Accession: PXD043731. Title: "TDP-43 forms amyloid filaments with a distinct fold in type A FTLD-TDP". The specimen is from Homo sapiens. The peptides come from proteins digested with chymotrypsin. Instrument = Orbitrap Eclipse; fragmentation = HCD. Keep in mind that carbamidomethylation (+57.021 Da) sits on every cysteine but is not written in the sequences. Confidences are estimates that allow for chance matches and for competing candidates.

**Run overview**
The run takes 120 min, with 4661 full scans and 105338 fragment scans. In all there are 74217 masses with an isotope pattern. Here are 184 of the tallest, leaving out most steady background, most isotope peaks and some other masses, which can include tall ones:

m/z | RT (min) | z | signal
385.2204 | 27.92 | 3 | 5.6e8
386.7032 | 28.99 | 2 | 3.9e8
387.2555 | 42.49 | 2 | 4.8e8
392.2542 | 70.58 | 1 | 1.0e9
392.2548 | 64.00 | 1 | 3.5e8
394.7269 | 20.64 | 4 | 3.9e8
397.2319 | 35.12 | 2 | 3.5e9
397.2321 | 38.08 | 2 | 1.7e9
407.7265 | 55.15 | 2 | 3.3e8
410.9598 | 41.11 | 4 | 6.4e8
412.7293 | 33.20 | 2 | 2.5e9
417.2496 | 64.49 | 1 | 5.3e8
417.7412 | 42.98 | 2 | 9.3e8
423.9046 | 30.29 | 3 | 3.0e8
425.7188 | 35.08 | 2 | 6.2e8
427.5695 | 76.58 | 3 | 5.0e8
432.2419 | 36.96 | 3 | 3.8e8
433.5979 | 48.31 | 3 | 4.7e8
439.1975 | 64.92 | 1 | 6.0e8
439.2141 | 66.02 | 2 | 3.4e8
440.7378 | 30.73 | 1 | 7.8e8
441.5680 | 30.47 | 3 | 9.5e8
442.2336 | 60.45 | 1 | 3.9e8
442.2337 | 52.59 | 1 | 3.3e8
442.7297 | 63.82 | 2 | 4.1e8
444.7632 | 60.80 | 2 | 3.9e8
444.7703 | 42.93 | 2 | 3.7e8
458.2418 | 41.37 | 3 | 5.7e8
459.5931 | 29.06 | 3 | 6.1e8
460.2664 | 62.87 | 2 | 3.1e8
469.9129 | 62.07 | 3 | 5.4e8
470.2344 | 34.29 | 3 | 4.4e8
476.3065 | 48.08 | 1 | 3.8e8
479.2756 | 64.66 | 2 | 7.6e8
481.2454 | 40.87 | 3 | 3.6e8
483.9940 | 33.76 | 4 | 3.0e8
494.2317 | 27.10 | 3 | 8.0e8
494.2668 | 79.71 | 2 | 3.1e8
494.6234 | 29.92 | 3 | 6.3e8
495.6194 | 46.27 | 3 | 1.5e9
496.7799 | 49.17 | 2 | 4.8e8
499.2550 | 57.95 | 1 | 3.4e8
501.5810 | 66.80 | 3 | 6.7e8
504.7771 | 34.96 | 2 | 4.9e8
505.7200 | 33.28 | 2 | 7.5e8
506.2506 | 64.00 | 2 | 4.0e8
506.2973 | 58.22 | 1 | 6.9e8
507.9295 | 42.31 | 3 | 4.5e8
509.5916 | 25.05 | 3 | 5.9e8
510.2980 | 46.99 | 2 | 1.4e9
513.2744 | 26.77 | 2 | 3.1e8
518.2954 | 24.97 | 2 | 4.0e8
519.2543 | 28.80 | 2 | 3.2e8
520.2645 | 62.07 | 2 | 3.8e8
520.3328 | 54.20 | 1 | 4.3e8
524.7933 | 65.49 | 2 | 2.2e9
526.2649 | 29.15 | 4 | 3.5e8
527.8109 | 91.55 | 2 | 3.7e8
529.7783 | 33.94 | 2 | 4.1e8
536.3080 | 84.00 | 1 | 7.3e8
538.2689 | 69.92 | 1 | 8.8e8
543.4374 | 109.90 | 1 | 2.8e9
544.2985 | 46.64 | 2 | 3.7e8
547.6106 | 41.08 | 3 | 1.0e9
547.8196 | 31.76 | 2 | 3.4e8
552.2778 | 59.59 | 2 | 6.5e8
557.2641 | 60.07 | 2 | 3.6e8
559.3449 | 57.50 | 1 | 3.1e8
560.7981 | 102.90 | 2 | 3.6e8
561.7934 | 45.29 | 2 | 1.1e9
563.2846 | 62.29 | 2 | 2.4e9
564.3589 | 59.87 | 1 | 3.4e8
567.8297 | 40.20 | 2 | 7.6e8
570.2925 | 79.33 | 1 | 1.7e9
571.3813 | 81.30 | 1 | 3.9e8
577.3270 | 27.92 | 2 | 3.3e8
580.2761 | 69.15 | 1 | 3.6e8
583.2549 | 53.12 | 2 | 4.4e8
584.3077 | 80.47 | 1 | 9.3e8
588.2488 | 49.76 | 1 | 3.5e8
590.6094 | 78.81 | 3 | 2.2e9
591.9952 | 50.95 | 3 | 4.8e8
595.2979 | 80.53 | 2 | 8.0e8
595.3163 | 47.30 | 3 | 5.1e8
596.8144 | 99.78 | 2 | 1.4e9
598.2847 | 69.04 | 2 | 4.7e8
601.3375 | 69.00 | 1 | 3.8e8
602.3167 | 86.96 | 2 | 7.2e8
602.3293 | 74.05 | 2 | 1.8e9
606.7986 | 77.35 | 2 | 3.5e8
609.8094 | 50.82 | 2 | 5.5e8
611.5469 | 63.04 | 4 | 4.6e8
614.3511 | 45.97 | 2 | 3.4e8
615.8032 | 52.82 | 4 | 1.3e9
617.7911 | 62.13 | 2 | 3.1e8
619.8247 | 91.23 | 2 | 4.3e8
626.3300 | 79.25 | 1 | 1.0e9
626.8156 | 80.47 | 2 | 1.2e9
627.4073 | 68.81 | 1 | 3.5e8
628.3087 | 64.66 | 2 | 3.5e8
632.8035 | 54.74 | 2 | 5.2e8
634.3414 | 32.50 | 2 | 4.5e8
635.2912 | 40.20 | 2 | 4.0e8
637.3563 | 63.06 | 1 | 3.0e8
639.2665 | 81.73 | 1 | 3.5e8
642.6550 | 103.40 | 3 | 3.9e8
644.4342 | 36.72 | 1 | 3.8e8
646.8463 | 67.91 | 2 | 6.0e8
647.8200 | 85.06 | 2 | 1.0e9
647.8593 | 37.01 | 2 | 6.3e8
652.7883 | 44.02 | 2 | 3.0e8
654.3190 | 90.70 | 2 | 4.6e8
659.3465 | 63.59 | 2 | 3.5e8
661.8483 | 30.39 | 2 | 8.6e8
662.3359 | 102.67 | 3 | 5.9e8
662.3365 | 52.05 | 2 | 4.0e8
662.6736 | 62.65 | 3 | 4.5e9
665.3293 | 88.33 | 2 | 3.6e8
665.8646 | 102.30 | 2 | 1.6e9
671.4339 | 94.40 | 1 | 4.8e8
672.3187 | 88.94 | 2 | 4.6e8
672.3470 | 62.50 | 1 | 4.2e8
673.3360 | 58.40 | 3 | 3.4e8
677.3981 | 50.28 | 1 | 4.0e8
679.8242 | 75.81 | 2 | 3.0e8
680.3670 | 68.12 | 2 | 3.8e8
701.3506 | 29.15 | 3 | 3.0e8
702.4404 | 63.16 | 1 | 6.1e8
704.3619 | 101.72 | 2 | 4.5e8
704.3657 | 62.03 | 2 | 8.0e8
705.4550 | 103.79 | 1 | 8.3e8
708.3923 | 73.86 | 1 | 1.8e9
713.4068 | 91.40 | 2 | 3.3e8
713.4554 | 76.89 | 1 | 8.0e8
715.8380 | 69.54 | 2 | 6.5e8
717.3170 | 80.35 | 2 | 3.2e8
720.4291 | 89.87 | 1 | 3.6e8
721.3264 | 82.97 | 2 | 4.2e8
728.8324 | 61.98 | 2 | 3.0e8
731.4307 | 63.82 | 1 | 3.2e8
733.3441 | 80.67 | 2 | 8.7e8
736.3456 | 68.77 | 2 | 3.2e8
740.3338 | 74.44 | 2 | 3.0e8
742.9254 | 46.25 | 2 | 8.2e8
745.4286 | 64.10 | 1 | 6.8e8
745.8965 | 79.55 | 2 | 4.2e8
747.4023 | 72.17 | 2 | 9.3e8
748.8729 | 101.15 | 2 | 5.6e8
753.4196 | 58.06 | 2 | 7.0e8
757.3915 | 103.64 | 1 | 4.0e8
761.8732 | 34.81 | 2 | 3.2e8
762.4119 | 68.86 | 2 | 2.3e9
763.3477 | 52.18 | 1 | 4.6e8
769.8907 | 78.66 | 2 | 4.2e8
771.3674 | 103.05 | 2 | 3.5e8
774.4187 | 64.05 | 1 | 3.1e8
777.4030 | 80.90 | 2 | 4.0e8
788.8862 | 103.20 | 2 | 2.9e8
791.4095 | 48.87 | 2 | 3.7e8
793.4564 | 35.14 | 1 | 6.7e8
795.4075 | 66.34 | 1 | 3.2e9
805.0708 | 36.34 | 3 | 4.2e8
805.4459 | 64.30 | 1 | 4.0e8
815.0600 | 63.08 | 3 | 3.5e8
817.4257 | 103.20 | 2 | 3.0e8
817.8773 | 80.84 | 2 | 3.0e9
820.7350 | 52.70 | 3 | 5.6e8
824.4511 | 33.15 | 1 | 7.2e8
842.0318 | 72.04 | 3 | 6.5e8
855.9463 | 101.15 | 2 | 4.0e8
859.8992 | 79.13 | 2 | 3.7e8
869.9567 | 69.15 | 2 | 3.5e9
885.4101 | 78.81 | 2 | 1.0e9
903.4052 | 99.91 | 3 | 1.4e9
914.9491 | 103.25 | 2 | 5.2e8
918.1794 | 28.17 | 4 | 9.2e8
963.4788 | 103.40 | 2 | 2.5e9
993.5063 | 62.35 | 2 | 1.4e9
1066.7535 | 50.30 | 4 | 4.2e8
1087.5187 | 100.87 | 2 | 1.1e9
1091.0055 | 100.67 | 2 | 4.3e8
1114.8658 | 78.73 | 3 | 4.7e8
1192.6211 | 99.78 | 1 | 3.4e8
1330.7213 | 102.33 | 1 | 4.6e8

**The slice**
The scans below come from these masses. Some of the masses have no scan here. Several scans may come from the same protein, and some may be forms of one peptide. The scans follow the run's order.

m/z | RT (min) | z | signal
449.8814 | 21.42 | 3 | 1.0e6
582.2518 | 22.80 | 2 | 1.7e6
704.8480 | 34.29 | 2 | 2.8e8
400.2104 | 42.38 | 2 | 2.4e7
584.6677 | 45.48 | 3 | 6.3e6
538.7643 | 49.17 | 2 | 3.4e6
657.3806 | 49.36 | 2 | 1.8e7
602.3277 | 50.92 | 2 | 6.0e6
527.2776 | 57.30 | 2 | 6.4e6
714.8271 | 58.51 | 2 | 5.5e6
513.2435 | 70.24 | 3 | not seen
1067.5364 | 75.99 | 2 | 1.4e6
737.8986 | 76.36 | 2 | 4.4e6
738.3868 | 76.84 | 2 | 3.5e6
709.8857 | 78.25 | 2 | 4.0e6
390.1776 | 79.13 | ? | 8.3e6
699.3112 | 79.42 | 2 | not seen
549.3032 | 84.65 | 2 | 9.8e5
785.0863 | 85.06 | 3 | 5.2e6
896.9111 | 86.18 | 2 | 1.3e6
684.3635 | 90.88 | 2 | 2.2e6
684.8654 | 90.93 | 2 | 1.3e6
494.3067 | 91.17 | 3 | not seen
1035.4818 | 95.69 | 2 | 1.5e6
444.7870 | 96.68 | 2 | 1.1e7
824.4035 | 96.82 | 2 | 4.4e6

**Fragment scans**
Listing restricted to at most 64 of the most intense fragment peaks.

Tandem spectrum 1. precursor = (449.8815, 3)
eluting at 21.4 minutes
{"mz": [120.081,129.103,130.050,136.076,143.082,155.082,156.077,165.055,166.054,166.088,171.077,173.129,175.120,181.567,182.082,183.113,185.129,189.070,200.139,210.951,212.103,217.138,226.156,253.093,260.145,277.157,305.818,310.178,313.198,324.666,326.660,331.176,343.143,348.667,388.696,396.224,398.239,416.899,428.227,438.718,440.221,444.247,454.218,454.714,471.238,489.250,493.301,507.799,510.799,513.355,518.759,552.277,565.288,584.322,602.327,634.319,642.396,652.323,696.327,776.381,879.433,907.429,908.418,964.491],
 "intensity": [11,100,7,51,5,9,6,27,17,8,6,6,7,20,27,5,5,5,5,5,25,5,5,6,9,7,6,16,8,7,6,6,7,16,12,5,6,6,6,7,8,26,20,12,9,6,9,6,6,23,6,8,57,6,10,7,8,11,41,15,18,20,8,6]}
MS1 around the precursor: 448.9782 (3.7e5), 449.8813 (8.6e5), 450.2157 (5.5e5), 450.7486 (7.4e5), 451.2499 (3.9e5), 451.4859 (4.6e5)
Assigned peaks: immonium Y (136.076), y1 (182.082), b2 (189.070), a3 (260.145), y2 (310.178), internal GVR (313.198), y5++ (326.660), internal PNM (343.143), b6++ (348.667), b4 (444.247), b8++ (454.218), internal PNMK (471.238), y5 (652.323), b6 (696.327), a8 (879.433), b8 (907.429)
Best candidate: MGVRHDPNMKY
Certainty: 99%

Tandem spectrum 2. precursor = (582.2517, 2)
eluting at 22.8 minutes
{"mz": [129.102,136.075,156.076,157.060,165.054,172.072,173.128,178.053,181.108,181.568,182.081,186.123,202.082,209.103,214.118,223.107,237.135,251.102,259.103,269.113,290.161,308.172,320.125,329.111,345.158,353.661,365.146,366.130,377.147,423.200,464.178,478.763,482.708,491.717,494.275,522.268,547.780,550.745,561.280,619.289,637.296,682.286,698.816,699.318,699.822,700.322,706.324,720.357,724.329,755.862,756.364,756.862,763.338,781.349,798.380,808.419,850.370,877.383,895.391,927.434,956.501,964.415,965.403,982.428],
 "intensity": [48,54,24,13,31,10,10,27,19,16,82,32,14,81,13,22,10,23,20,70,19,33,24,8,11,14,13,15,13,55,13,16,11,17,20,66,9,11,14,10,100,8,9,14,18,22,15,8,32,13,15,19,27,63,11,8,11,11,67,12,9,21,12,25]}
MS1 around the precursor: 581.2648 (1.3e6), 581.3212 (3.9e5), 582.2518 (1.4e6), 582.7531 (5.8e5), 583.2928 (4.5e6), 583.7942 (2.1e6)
Assigned peaks: immonium Y (136.075), internal GN (172.072), a2 (181.108), y1 (182.081), internal NS (202.082), b2 (209.103), y2-H2O (251.102), internal SGN (259.103), y2 (269.113), b3-H2O (290.161), b3 (308.172), b7-H2O++ (353.661), y3-H2O (365.146), y3-NH3 (366.130), b4 (423.200), b10-H2O++ (482.708), b10++ (491.717), a5 (494.275), b5 (522.268), b6-H2O (619.289), b6 (637.296), b7-H2O (706.324), b7 (724.329), b8-H2O (763.338), b8 (781.349), b9-H2O (877.383), b9 (895.391), b10-H2O (964.415), b10-NH3 (965.403), b10 (982.428)
Best candidate: HAVDVDSGNSY
Certainty: 99%

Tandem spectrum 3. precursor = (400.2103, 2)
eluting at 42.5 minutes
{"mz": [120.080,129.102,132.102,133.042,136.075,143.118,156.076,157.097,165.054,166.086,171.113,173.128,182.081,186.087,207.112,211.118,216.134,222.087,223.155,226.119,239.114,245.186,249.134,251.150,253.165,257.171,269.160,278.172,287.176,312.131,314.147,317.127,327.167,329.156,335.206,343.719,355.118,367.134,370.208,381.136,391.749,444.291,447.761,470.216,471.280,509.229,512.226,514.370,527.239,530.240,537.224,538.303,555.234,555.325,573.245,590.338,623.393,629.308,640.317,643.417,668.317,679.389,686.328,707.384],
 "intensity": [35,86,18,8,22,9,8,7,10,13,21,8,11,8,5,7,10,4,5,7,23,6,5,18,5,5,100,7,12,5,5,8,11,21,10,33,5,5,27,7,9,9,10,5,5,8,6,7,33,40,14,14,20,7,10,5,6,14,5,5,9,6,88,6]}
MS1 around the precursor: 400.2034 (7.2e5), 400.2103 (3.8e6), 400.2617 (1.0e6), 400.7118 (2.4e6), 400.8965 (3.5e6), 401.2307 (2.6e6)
Assigned peaks: y1 (132.102), immonium C(cam) (133.042), a2 (143.118), b2 (171.113), y2-H2O (251.150), y2 (269.160), internal GVC (317.127), y3 (370.208), y4-H2O (512.226), y4 (530.240), y5 (629.308), b6 (668.317), y6 (686.328)
Best candidate: IGVCTHL
Certainty: 99%

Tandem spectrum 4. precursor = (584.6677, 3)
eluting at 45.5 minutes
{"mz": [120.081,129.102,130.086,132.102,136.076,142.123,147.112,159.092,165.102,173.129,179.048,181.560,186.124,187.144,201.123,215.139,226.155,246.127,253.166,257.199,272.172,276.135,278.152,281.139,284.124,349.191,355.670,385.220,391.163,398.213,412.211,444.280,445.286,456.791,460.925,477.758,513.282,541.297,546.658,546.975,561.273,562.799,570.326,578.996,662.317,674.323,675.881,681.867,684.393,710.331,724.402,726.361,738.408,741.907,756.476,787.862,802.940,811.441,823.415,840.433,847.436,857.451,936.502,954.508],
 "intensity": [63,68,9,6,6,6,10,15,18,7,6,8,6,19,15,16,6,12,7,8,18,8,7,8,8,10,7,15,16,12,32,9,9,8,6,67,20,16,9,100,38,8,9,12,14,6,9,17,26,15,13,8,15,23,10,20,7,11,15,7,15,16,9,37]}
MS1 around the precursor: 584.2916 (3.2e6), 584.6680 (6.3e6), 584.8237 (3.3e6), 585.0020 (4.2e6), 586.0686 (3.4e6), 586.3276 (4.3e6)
Assigned peaks: y1 (132.102), b2-NH3 (253.166), b3 (385.220), y7++ (456.791), b4 (513.282), y13+++ (546.975), b9++ (562.799), prec-NH3+++ (578.996), y11-NH3++ (675.881), b11-NH3++ (681.867), y11++ (684.393), b12-NH3++ (738.408), y12++ (741.907), y6 (756.476), y13-NH3++ (811.441), b7 (840.433)
Best candidate: IRDQPTERQVRIQL
Certainty: 99%

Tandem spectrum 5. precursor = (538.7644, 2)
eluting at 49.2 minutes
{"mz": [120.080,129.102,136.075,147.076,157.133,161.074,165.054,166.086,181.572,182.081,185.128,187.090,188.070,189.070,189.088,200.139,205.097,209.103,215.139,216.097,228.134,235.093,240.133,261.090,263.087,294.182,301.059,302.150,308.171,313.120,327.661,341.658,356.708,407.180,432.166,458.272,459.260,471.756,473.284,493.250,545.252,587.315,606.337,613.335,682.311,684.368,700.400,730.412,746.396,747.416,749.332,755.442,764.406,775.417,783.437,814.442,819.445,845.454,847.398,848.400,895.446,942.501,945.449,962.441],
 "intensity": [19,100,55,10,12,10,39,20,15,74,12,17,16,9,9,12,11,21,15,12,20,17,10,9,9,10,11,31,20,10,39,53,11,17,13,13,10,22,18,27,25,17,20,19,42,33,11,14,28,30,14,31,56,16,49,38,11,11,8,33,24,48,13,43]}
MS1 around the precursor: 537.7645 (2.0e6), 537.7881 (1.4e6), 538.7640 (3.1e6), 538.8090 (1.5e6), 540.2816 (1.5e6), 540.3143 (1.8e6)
Assigned peaks: immonium Y (136.075), y1 (182.081), b2 (209.103), b3 (308.171), y2 (313.120), b5 (493.250), b6 (606.337), b8-H2O (746.396), b8 (764.406), b9 (895.446)
Best candidate: AHVGQLTGMY
Certainty: 98%

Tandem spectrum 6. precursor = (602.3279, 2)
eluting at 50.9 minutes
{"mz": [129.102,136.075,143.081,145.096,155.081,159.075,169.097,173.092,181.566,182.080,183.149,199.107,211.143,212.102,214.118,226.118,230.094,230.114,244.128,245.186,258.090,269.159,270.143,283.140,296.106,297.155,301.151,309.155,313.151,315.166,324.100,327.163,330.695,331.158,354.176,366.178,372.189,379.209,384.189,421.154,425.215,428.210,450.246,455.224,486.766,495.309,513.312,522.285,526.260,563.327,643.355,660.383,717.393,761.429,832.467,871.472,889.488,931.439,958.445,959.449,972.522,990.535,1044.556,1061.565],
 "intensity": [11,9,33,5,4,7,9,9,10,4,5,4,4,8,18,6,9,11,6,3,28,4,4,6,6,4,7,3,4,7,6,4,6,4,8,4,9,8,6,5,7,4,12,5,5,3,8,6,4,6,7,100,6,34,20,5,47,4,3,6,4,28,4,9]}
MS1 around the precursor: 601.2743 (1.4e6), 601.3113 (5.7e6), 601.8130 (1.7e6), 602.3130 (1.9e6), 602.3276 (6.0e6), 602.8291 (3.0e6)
Assigned peaks: b2 (143.081), internal AT-CO (145.096), internal AT-H2O (155.081), internal TG (159.075), internal AT (173.092), internal PI-CO (183.149), internal TP (199.107), internal PI (211.143), internal ATG-H2O (212.102), b3 (214.118), internal AAT-H2O (226.118), internal ATG (230.114), internal AAT (244.128), internal ATP (270.143), b4-H2O (297.155), internal AATG (301.151), b4 (315.166), internal GATP (327.163), y6++ (330.695), internal TGAT (331.158), b5-H2O (354.176), b5 (372.189), y3 (379.209), b6-H2O (425.215), y4 (450.246), y10-H2O++ (486.766), y11-H2O++ (522.285), b7-H2O (526.260), y5 (563.327), y6-NH3 (643.355), y6 (660.383), y7 (761.429), y8 (832.467), y9-H2O (871.472), y9 (889.488), y10-H2O (972.522), y10 (990.535), y11-NH3 (1044.556), y11 (1061.565)
Best candidate: AAATGATPIAGRF
Certainty: 99%

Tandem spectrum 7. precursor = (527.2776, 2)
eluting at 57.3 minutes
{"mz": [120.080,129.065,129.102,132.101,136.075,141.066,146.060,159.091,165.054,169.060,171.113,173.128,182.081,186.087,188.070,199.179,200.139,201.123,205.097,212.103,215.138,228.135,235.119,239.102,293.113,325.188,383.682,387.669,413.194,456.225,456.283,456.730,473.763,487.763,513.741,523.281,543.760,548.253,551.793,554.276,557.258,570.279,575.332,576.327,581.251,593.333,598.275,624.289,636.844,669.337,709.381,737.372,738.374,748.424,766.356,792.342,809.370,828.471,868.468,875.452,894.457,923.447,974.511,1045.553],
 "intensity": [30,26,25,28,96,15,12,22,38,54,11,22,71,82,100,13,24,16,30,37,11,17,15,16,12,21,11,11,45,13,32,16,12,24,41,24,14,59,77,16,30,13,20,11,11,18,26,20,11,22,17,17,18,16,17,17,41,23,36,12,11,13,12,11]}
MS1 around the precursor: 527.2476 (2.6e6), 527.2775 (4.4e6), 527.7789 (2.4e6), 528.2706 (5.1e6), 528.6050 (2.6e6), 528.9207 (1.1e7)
Assigned peaks: immonium F (120.080), y1 (132.101), b2-NH3 (169.060), b2 (186.087), internal PNI (325.188), internal FQH (413.194), y4 (456.283), a5 (570.279), b5-NH3 (581.251), y5 (593.333), b5 (598.275), b7-NH3 (792.342), b7 (809.370), y7 (868.468)
Best candidate: GQFQHPNIL
Certainty: 99%

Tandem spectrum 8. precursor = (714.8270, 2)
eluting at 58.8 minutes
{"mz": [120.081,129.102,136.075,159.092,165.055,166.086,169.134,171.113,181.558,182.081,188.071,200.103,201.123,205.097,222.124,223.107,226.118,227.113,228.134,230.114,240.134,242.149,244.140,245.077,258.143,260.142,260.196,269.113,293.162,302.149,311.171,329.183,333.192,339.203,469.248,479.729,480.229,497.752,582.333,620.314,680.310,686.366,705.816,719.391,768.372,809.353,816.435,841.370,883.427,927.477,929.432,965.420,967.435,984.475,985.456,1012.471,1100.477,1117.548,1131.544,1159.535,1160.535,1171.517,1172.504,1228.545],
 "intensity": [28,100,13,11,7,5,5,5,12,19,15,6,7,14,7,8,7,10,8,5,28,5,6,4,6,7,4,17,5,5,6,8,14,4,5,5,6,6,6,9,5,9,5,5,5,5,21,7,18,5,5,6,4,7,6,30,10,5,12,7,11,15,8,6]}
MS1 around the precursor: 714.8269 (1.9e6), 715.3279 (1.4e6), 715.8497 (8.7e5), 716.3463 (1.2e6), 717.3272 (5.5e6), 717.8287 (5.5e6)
Assigned peaks: immonium F (120.081), immonium W (159.092), y1 (205.097), b2-H2O (240.134), b2 (258.143), b3-H2O (311.171), b3 (329.183), y2 (333.192), b6 (620.314), y5 (680.310), prec-H2O++ (705.816), y6 (809.353), b9 (965.420), y9 (1100.477), y10 (1171.517)
Best candidate: EKASGFEESMKW
Certainty: 99%

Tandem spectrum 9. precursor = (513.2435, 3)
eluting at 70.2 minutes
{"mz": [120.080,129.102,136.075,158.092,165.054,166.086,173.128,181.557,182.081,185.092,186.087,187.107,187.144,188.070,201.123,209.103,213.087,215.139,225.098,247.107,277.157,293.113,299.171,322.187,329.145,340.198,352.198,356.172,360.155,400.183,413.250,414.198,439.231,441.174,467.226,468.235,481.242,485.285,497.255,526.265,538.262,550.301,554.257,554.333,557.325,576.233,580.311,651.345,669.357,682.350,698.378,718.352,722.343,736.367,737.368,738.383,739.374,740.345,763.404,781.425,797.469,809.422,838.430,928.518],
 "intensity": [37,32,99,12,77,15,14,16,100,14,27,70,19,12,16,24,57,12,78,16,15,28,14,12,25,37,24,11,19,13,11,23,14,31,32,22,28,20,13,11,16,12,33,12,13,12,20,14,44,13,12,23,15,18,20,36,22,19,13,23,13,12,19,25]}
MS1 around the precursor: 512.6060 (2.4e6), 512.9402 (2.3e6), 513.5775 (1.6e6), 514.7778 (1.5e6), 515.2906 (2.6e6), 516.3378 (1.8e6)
Assigned peaks: immonium F (120.080), immonium Y (136.075), y1 (182.081), b2 (225.098), y2-H2O (293.113), internal PDF (360.155), b4 (441.174), internal HTDI (467.226), b9++ (497.255), a5 (526.265), b5 (554.257), internal PDFSE (576.233), b6 (682.350), b7-H2O (763.404), b7 (781.425)
Best candidate: SHTDIKVPDFSEY
Certainty: 98%

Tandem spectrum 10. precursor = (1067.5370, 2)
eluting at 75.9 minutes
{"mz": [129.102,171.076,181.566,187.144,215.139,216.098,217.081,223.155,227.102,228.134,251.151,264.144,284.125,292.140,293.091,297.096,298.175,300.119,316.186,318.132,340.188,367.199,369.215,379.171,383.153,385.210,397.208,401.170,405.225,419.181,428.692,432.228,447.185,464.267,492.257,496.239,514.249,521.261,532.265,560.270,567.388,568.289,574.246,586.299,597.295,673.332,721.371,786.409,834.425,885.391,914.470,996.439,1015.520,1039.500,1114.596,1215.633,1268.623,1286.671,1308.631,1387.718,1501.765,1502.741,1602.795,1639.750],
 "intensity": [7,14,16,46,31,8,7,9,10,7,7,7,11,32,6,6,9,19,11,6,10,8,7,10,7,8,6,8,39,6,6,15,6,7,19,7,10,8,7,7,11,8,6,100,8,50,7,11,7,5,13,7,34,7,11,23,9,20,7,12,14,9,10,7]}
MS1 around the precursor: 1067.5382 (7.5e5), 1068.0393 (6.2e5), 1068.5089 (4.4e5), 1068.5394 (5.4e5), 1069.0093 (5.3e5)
Assigned peaks: a2 (187.144), b2 (215.139), internal TN (216.098), internal SE (217.081), internal HI-CO (223.155), internal HI (251.151), internal PGH (292.140), b3-H2O (298.175), internal TSE-H2O (300.119), b3 (316.186), internal TSE (318.132), internal SPGH (379.171), b4-H2O (385.210), internal PGHI (405.225), y3 (432.228), b5-H2O (514.249), b5 (532.265), y5 (586.299), y6 (673.332), y7 (786.409), y8 (914.470), y9 (1015.520), y10 (1114.596), y11 (1215.633), y12 (1286.671), y13 (1387.718), y14 (1501.765), y15 (1602.795)
Best candidate: TLTSETNTATVTQLSPGHIY
Certainty: 99%

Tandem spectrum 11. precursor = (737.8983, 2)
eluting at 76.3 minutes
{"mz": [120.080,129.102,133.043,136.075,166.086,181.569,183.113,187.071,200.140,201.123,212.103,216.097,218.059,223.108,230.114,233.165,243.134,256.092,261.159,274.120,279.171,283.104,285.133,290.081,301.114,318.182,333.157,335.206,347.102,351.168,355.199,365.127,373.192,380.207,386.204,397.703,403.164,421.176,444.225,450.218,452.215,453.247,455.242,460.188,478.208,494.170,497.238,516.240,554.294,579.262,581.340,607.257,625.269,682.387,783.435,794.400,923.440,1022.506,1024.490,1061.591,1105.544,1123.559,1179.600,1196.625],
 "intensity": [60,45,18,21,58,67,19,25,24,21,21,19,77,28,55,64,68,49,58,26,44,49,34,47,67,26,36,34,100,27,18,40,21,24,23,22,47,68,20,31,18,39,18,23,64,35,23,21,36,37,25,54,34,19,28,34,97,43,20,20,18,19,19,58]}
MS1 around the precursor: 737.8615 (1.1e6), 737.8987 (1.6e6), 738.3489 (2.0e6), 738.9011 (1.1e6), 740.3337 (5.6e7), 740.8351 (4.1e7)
Assigned peaks: immonium F (120.080), y1 (166.086), b2 (187.071), y2-H2O (261.159), y2 (279.171), b3-H2O (283.104), b3 (301.114), b5-H2O (497.238), b11-H2O++ (554.294), y10 (1061.591), b12-NH3 (1179.600), b12 (1196.625)
Best candidate: EGNLTTKPINGAIF
Certainty: 90%
Likely co-fragmented peptide: HFLGPNAGEVTQGF, charge 2, m/z 737.36; its peaks: y2 (223.108), b2 (285.133), y3 (351.168), y4 (452.215), b4 (455.242), b9 (923.440), b10 (1022.506), b11 (1123.559)

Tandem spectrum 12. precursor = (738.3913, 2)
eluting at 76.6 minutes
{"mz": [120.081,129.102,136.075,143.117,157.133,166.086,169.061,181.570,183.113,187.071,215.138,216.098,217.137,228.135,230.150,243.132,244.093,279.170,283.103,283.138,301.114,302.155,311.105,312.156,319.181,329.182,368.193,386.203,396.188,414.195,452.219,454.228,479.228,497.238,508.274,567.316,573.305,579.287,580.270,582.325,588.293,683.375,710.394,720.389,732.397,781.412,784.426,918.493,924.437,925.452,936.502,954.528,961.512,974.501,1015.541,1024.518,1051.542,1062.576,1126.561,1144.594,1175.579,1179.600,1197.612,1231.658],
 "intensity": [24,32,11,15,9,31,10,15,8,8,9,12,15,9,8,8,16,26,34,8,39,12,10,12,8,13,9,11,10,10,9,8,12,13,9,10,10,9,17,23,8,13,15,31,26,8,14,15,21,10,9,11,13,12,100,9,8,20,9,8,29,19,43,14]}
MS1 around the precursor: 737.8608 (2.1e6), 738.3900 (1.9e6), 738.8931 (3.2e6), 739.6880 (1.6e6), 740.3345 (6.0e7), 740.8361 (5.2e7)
Against scan 11, this peptide measures about 0.99 Da heavier. The peaks in common include that scan's b2, b3, y1 and y2. Moved by the same mass: that scan's b12 to 1197.612, y10 to 1062.576.
Assigned peaks: immonium F (120.081), y1 (166.086), b2-H2O (169.061), b2 (187.071), internal N[+0.9840]GA (244.093), y2 (279.170), b3-H2O (283.103), b3 (301.114), internal NLT (329.182), a4 (386.203), b4-H2O (396.188), b4 (414.195), internal PIN[+0.9840]GA (454.228), b5-H2O (497.238), internal PIN[+0.9840]GAI (567.316), y7 (732.397), b9-H2O (936.502), b9 (954.528), b10-H2O (1051.542), y10 (1062.576), b11 (1126.561), b12-H2O (1179.600), b12 (1197.612)
Best candidate: EGNLTTKPIN[+0.9840]GAIF
Certainty: 98%

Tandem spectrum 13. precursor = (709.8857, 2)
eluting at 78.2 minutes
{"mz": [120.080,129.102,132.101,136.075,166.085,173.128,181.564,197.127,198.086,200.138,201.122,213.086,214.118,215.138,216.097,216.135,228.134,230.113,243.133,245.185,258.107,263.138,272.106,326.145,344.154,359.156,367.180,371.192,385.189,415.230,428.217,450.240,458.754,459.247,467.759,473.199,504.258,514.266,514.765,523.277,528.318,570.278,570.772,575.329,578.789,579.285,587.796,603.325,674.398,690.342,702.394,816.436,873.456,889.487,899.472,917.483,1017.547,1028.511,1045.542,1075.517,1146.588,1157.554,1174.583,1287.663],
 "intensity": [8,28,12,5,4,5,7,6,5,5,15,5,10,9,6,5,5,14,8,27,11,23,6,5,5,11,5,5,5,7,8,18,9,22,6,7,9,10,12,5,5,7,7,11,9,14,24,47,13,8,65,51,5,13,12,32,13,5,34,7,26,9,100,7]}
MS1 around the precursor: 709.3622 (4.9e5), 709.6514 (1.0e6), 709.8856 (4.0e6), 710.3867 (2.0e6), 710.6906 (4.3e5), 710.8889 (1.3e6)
Assigned peaks: immonium F (120.080), y1 (132.101), internal NT-H2O (198.086), internal VN (214.118), internal EL-CO (215.138), internal NT (216.097), internal TQ (230.113), internal EL (243.133), y2 (245.185), internal QE (258.107), internal NTQ-H2O (326.145), internal NTQ (344.154), internal TQE (359.156), internal QEL (371.192), b8-H2O++ (450.240), b8++ (459.247), internal NTQE (473.199), b4 (504.258), b9-H2O++ (514.266), b9-NH3++ (514.765), b9++ (523.277), a5 (575.329), b10-H2O++ (578.789), b10-NH3++ (579.285), b10++ (587.796), b5 (603.325), a6 (674.398), b6 (702.394), b7 (816.436), a8 (889.487), b8-H2O (899.472), b8 (917.483), a9 (1017.547), b9-NH3 (1028.511), b9 (1045.542), a10 (1146.588), b10-NH3 (1157.554), b10 (1174.583), b11 (1287.663)
Best candidate: FREAVVNTQELL
Certainty: 99%

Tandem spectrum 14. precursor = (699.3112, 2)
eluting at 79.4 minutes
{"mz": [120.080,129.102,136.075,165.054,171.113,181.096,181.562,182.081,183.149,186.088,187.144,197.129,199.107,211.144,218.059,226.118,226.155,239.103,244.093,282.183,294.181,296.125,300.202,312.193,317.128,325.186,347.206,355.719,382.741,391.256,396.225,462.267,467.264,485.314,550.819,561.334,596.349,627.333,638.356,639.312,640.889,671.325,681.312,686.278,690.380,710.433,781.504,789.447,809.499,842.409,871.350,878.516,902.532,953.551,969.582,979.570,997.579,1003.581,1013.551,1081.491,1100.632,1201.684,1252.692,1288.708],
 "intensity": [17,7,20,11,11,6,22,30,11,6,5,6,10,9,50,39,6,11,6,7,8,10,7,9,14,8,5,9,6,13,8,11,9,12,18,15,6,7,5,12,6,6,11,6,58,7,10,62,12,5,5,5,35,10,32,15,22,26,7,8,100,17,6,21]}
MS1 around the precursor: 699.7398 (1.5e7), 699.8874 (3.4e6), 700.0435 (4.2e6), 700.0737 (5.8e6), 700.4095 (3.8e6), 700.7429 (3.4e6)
Assigned peaks: immonium F (120.080), immonium Y (136.075), y1 (182.081), b2 (218.059), y2 (239.103), y3 (296.125), b3 (317.128), y7 (686.278), y9 (871.350), y11 (1081.491)
Best candidate: GCVPIANAGDFGGY
Certainty: 99%
Likely co-fragmented peptide: TRKVPQVSTPTLVEVSRSL, charge 3, m/z 699.74; its peaks: y4 (462.267), y5 (561.334), y6 (690.380), b6 (710.433), y7 (789.447), b7 (809.499), y8 (902.532), b9 (997.579), y9 (1003.581), y10 (1100.632), y11 (1201.684), y12 (1288.708)

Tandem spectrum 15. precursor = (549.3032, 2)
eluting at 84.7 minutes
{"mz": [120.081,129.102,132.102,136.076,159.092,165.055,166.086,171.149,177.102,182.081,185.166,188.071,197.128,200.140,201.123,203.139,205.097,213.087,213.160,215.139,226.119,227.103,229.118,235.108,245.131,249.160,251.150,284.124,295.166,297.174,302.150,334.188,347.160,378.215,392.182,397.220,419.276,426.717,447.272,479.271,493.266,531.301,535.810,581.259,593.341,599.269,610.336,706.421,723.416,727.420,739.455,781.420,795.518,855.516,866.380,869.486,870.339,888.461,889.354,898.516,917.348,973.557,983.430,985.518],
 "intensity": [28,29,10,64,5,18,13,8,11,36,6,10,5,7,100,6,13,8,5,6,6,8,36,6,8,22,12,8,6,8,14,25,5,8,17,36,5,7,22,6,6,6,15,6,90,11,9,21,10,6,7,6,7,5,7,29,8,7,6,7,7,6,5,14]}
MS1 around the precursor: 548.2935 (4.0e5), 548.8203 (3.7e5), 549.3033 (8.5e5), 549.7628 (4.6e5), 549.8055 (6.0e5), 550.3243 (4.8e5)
Assigned peaks: immonium Y (136.076), internal PV (197.128), a2 (201.123), b2 (229.118), internal HI (251.150), y5++ (297.174), internal PVH (334.188), b3 (392.182), y3 (397.220), internal IPVH (447.272), y5 (593.341), y6 (706.421), y7 (869.486)
Best candidate: DIYIPVHIQ
Certainty: 98%

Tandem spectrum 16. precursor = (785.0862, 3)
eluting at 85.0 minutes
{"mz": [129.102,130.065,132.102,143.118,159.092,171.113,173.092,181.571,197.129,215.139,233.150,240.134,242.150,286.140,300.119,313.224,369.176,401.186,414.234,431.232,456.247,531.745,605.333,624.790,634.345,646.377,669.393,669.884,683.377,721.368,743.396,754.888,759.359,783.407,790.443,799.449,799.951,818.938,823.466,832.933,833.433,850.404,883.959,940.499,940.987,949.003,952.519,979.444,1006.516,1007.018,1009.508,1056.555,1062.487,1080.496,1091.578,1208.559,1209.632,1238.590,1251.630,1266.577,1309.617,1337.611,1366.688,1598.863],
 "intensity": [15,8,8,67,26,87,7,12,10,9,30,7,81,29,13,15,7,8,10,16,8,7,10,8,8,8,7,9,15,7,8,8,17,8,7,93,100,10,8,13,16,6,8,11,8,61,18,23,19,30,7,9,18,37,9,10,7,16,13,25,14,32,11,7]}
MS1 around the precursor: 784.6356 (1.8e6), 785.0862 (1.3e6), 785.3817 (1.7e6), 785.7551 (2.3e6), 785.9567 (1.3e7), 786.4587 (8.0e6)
Assigned peaks: y1 (132.102), a2 (143.118), b2 (171.113), y2-H2O (215.139), y2 (233.150), b3 (242.150), internal AVD (286.140), internal DPS (300.119), internal KEGV (414.234), b5 (456.247), y6 (646.377), y15-H2O++ (790.443), y15++ (799.449), y15++ iso1 (799.951), y18-NH3++ (940.499), y18++ (949.003), y19++ (1006.516), y19++ iso1 (1007.018), y21++ (1091.578)
Best candidate: AVAVDPSDPRAVQASIEKEGVTL at M+1
Certainty: 90%

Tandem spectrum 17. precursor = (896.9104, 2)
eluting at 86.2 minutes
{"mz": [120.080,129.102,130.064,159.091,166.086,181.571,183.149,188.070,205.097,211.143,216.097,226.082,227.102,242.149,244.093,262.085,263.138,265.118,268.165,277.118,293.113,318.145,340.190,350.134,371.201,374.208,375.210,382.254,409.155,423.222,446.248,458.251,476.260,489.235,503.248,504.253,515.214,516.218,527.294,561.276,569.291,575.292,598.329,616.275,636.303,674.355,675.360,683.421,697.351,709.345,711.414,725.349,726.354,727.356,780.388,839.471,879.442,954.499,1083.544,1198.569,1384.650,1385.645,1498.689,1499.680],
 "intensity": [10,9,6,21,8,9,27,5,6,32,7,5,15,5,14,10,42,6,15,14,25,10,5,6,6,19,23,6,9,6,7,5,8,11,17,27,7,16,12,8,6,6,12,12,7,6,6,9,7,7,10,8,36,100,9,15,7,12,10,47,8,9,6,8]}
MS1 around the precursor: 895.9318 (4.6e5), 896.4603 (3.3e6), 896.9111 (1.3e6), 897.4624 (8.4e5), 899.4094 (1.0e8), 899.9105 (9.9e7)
Assigned peaks: immonium F (120.080), immonium W (159.091), y1 (166.086), y2-H2O (277.118), b3 (371.201), b5 (598.329), a6 (683.421), b6 (711.414), b7 (839.471), b8 (954.499), b9 (1083.544), b10 (1198.569), b11 (1384.650), b11 iso1 (1385.645), b12 (1498.689), b12 iso1 (1499.680)
Best candidate: VRDINLQDEDWNEF
Certainty: 99%

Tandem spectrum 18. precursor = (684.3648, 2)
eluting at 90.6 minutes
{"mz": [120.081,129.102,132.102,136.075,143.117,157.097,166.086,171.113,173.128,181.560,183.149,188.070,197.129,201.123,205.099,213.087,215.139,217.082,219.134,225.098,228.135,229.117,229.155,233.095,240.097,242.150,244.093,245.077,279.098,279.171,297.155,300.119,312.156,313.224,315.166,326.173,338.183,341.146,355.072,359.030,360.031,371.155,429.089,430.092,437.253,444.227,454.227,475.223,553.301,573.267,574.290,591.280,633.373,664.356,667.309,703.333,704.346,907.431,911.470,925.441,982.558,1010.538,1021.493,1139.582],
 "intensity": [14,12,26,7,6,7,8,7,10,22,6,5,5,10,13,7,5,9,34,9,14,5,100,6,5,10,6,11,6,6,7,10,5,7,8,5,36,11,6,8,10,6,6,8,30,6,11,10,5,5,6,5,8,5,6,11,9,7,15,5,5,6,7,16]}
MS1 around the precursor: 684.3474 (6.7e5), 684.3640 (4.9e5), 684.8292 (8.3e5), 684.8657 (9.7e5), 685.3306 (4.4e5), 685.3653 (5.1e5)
Assigned peaks: y1 (132.102), immonium Y (136.075), b2 (225.098), y2 (229.155), internal VEP (326.173), b3 (338.183), b4 (437.253), internal PVYD (475.223), internal PVYDV (574.290), b6 (633.373), internal PVYDVE (703.333), b8 (911.470), b9 (1010.538), b10 (1139.582)
Best candidate: SHLVPVYDVEPL
Certainty: 99%

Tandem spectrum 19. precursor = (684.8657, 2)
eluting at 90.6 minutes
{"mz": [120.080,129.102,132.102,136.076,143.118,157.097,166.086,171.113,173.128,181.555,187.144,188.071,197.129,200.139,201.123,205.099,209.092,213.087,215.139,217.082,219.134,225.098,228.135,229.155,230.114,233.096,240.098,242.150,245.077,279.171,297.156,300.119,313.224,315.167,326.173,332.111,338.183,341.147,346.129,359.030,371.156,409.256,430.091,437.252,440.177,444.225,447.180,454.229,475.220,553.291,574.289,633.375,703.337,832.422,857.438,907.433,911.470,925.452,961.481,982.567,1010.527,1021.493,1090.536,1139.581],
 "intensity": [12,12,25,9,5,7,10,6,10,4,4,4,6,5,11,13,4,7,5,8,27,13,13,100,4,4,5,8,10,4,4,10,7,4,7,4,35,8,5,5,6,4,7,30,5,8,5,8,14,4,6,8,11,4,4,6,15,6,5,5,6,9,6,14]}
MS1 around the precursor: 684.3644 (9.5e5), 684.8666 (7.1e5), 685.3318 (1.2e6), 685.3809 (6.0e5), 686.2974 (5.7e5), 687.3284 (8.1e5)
Assigned peaks: y1 (132.102), immonium Y (136.076), b2 (225.098), y2 (229.155), internal VEP (326.173), b3 (338.183), a4 (409.256), b4 (437.252), internal PVYD (475.220), internal PVYDV (574.289), b6 (633.375), b8 (911.470), b9 (1010.527), b10 (1139.581)
Best candidate: SHLVPVYDVEPL at M+1
Certainty: 99%

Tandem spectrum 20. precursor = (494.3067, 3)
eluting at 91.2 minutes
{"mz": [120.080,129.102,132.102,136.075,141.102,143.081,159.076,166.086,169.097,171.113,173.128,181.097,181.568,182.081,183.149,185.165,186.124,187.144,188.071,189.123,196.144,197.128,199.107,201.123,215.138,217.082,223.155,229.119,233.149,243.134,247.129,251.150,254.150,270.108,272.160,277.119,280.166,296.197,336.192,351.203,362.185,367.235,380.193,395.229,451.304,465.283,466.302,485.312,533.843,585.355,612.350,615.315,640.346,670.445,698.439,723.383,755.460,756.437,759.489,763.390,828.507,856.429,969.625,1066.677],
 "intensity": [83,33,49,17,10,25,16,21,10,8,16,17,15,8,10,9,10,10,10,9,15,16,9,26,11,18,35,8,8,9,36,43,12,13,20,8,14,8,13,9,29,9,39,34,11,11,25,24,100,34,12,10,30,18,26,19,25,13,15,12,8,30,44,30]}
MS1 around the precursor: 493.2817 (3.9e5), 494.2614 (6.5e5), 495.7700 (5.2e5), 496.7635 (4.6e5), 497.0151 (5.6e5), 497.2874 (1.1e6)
Assigned peaks: immonium F (120.080), b2 (143.081), y1 (166.086), a3 (186.124), internal ASL-H2O (254.150), internal ASL (272.160), internal SLPP (395.229), y8++ (485.312), y9++ (533.843), y6 (759.489), y8 (969.625), y9 (1066.677)
Best candidate: AAASLPPLPRKVLF at M+1
Certainty: 90%

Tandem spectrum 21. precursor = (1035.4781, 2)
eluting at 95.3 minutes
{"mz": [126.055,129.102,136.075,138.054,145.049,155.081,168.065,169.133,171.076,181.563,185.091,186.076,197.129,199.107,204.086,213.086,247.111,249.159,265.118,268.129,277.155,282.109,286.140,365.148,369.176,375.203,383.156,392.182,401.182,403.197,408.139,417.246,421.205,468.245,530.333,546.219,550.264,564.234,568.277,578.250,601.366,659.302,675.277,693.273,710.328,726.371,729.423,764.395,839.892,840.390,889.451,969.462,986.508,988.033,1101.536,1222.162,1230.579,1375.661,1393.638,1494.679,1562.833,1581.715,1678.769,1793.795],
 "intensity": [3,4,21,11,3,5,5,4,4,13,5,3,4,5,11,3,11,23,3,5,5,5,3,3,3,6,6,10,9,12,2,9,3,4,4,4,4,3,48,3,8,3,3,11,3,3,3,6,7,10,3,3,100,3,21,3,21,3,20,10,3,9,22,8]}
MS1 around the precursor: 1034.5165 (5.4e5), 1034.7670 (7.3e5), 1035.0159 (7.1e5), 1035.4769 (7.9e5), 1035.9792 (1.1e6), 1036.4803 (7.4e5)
Assigned peaks: immonium Y (136.075), internal PS (185.091), internal DP (213.086), a2 (249.159), internal TY (265.118), internal PST-H2O (268.129), b2 (277.155), internal PST (286.140), b3 (392.182), internal YED (408.139), y3 (417.246), y4 (530.333), internal PSTYE (578.250), y5 (601.366), b6-H2O (659.302), internal PSTYED (693.273), internal PCQAIR (726.371), y6 (729.423), y14++ (839.892), b7 (840.390), y7 (889.451), y8 (986.508), y9 (1101.536), y10 (1230.579), y11 (1393.638), y12 (1494.679), y13 (1581.715), y14 (1678.769), y15 (1793.795)
Best candidate: YIDPSTYEDPCQAIREL
Certainty: 99%

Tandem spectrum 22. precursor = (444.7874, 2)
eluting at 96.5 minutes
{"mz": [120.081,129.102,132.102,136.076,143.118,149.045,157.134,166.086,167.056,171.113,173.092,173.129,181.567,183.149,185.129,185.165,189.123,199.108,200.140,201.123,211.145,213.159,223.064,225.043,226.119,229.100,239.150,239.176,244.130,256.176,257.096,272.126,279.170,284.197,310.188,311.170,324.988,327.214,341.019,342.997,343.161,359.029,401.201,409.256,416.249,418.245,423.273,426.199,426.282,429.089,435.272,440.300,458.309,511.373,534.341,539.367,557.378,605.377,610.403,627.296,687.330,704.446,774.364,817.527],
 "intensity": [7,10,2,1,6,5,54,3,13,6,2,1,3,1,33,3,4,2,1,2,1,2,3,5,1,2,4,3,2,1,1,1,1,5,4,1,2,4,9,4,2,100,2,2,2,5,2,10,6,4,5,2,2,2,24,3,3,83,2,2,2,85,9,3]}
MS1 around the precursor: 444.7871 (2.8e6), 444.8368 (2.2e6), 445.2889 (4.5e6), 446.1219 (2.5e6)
Assigned peaks: immonium F (120.081), internal VA-CO (143.118), a2 (157.134), y1 (166.086), internal VA (171.113), b2 (185.129), internal LV-CO (185.165), internal LV (213.159), internal VR (256.176), y2 (279.170), b3 (284.197), internal AVR (327.214), y3-NH3 (418.245), internal VAVR (426.282), y3 (435.272), internal AVRL (440.300), y4 (534.341), y5 (605.377), b6 (610.403), y6 (704.446), y7 (817.527)
Best candidate: ALVAVRLF
Certainty: 99%

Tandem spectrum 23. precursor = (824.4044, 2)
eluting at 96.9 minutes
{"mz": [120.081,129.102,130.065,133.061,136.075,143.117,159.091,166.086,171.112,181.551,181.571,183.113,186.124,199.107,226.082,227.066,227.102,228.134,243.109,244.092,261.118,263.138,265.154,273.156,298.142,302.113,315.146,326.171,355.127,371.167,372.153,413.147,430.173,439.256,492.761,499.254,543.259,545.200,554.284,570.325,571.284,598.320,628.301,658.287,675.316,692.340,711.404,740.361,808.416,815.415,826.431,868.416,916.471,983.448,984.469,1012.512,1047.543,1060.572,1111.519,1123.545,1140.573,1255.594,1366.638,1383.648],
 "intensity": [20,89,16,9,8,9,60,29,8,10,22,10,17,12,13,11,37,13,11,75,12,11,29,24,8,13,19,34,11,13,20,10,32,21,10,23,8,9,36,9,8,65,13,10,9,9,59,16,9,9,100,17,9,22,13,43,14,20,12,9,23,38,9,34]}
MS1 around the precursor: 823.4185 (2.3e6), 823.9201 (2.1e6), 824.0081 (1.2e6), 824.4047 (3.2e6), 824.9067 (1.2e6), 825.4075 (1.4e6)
Assigned peaks: immonium F (120.081), immonium W (159.091), y1 (166.086), internal GK (186.124), internal PE-CO (199.107), internal PE (227.102), internal QV (228.134), internal QD (244.092), y2 (265.154), b3 (273.156), internal DW (302.113), internal WQ (315.146), internal PEV (326.171), internal QDQ (372.153), internal DWQ (430.173), internal PEVL (439.256), b5 (499.254), internal LDWQ (543.259), internal DWQD (545.200), internal PEVLD (554.284), a6 (570.325), b6 (598.320), b11++ (628.301), b7 (711.404), internal PEVLDW (740.361), b8-H2O (808.416), b8 (826.431), b9 (1012.512), b10-NH3 (1123.545), b10 (1140.573), b11 (1255.594), b12-NH3 (1366.638), b12 (1383.648)
Best candidate: SGKPEVLDWQDQVF
Certainty: 99%

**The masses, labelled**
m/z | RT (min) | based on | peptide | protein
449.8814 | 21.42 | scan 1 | MGVRHDPNMKY | PRPF8
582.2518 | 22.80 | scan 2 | HAVDVDSGNSY | MINK1
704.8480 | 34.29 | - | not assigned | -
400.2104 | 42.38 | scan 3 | IGVCTHL | UQCRFS1P1 (or a close relative)
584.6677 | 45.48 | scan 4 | IRDQPTERQVRIQL | MINK1
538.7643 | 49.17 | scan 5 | AHVGQLTGMY | PRPF8
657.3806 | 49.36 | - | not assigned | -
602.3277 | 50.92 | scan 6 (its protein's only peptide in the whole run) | AAATGATPIAGRF | RPSA2 (or a close relative) (rests on one peptide)
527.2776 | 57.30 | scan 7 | GQFQHPNIL | EPHB6
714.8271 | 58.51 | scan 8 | EKASGFEESMKW | PRPF8
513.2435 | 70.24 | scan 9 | SHTDIKVPDFSEY | UQCRFS1P1 (or a close relative)
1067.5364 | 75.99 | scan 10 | TLTSETNTATVTQLSPGHIY | EPHB6
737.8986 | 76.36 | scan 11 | EGNLTTKPINGAIF | PRPF8
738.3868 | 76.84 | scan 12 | EGNLTTKPIN[+0.9840]GAIF | PRPF8
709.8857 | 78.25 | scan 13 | FREAVVNTQELL | PRPF8
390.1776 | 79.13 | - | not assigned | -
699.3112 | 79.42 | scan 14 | GCVPIANAGDFGGY | UQCRFS1P1 (or a close relative)
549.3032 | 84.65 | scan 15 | DIYIPVHIQ | MINK1
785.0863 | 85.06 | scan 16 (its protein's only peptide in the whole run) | AVAVDPSDPRAVQASIEKEGVTL at M+1 | PNKD (rests on one peptide)
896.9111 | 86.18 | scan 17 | VRDINLQDEDWNEF | PRPF8
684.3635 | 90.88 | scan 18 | SHLVPVYDVEPL | PRPF8
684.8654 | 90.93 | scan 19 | SHLVPVYDVEPL at M+1 | PRPF8
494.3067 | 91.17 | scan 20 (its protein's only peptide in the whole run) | AAASLPPLPRKVLF at M+1 | HS1BP3 (rests on one peptide)
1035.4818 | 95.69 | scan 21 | YIDPSTYEDPCQAIREL | EPHB6
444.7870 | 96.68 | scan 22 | ALVAVRLF | EPHB6
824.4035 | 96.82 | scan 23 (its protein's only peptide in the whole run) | SGKPEVLDWQDQVF | ZMYM3 (rests on one peptide)

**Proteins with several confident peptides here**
- Scans 1, 5, 8, 11, 12, 13, 17, 18 and 19: 7 peptides of Pre-mRNA-processing-splicing factor 8 (PRPF8, Q6P2Q9). These scans cover residues 283-296, 583-592, 903-914, 1274-1285, 1504-1515, 1795-1808 and 2284-2294 of its 2335 residues.
- Scans 2, 4 and 15: 3 peptides of Misshapen-like kinase 1 (MINK1, Q8N4C8). These scans cover residues 289-302 and 1188-1207 of its 1332 residues.
- Scans 3, 9 and 14: 3 peptides of Putative cytochrome b-c1 complex subunit Rieske-like protein 1 (UQCRFS1P1, P0C7P4). These scans cover residues 88-100 and 223-243 of its 283 residues. Each could also come from a close relative.
- Scans 7, 10, 21 and 22: 4 peptides of Ephrin type-B receptor 6 (EPHB6, O15197). These scans cover residues 221-228, 537-556, 645-661 and 724-732 of its 1021 residues.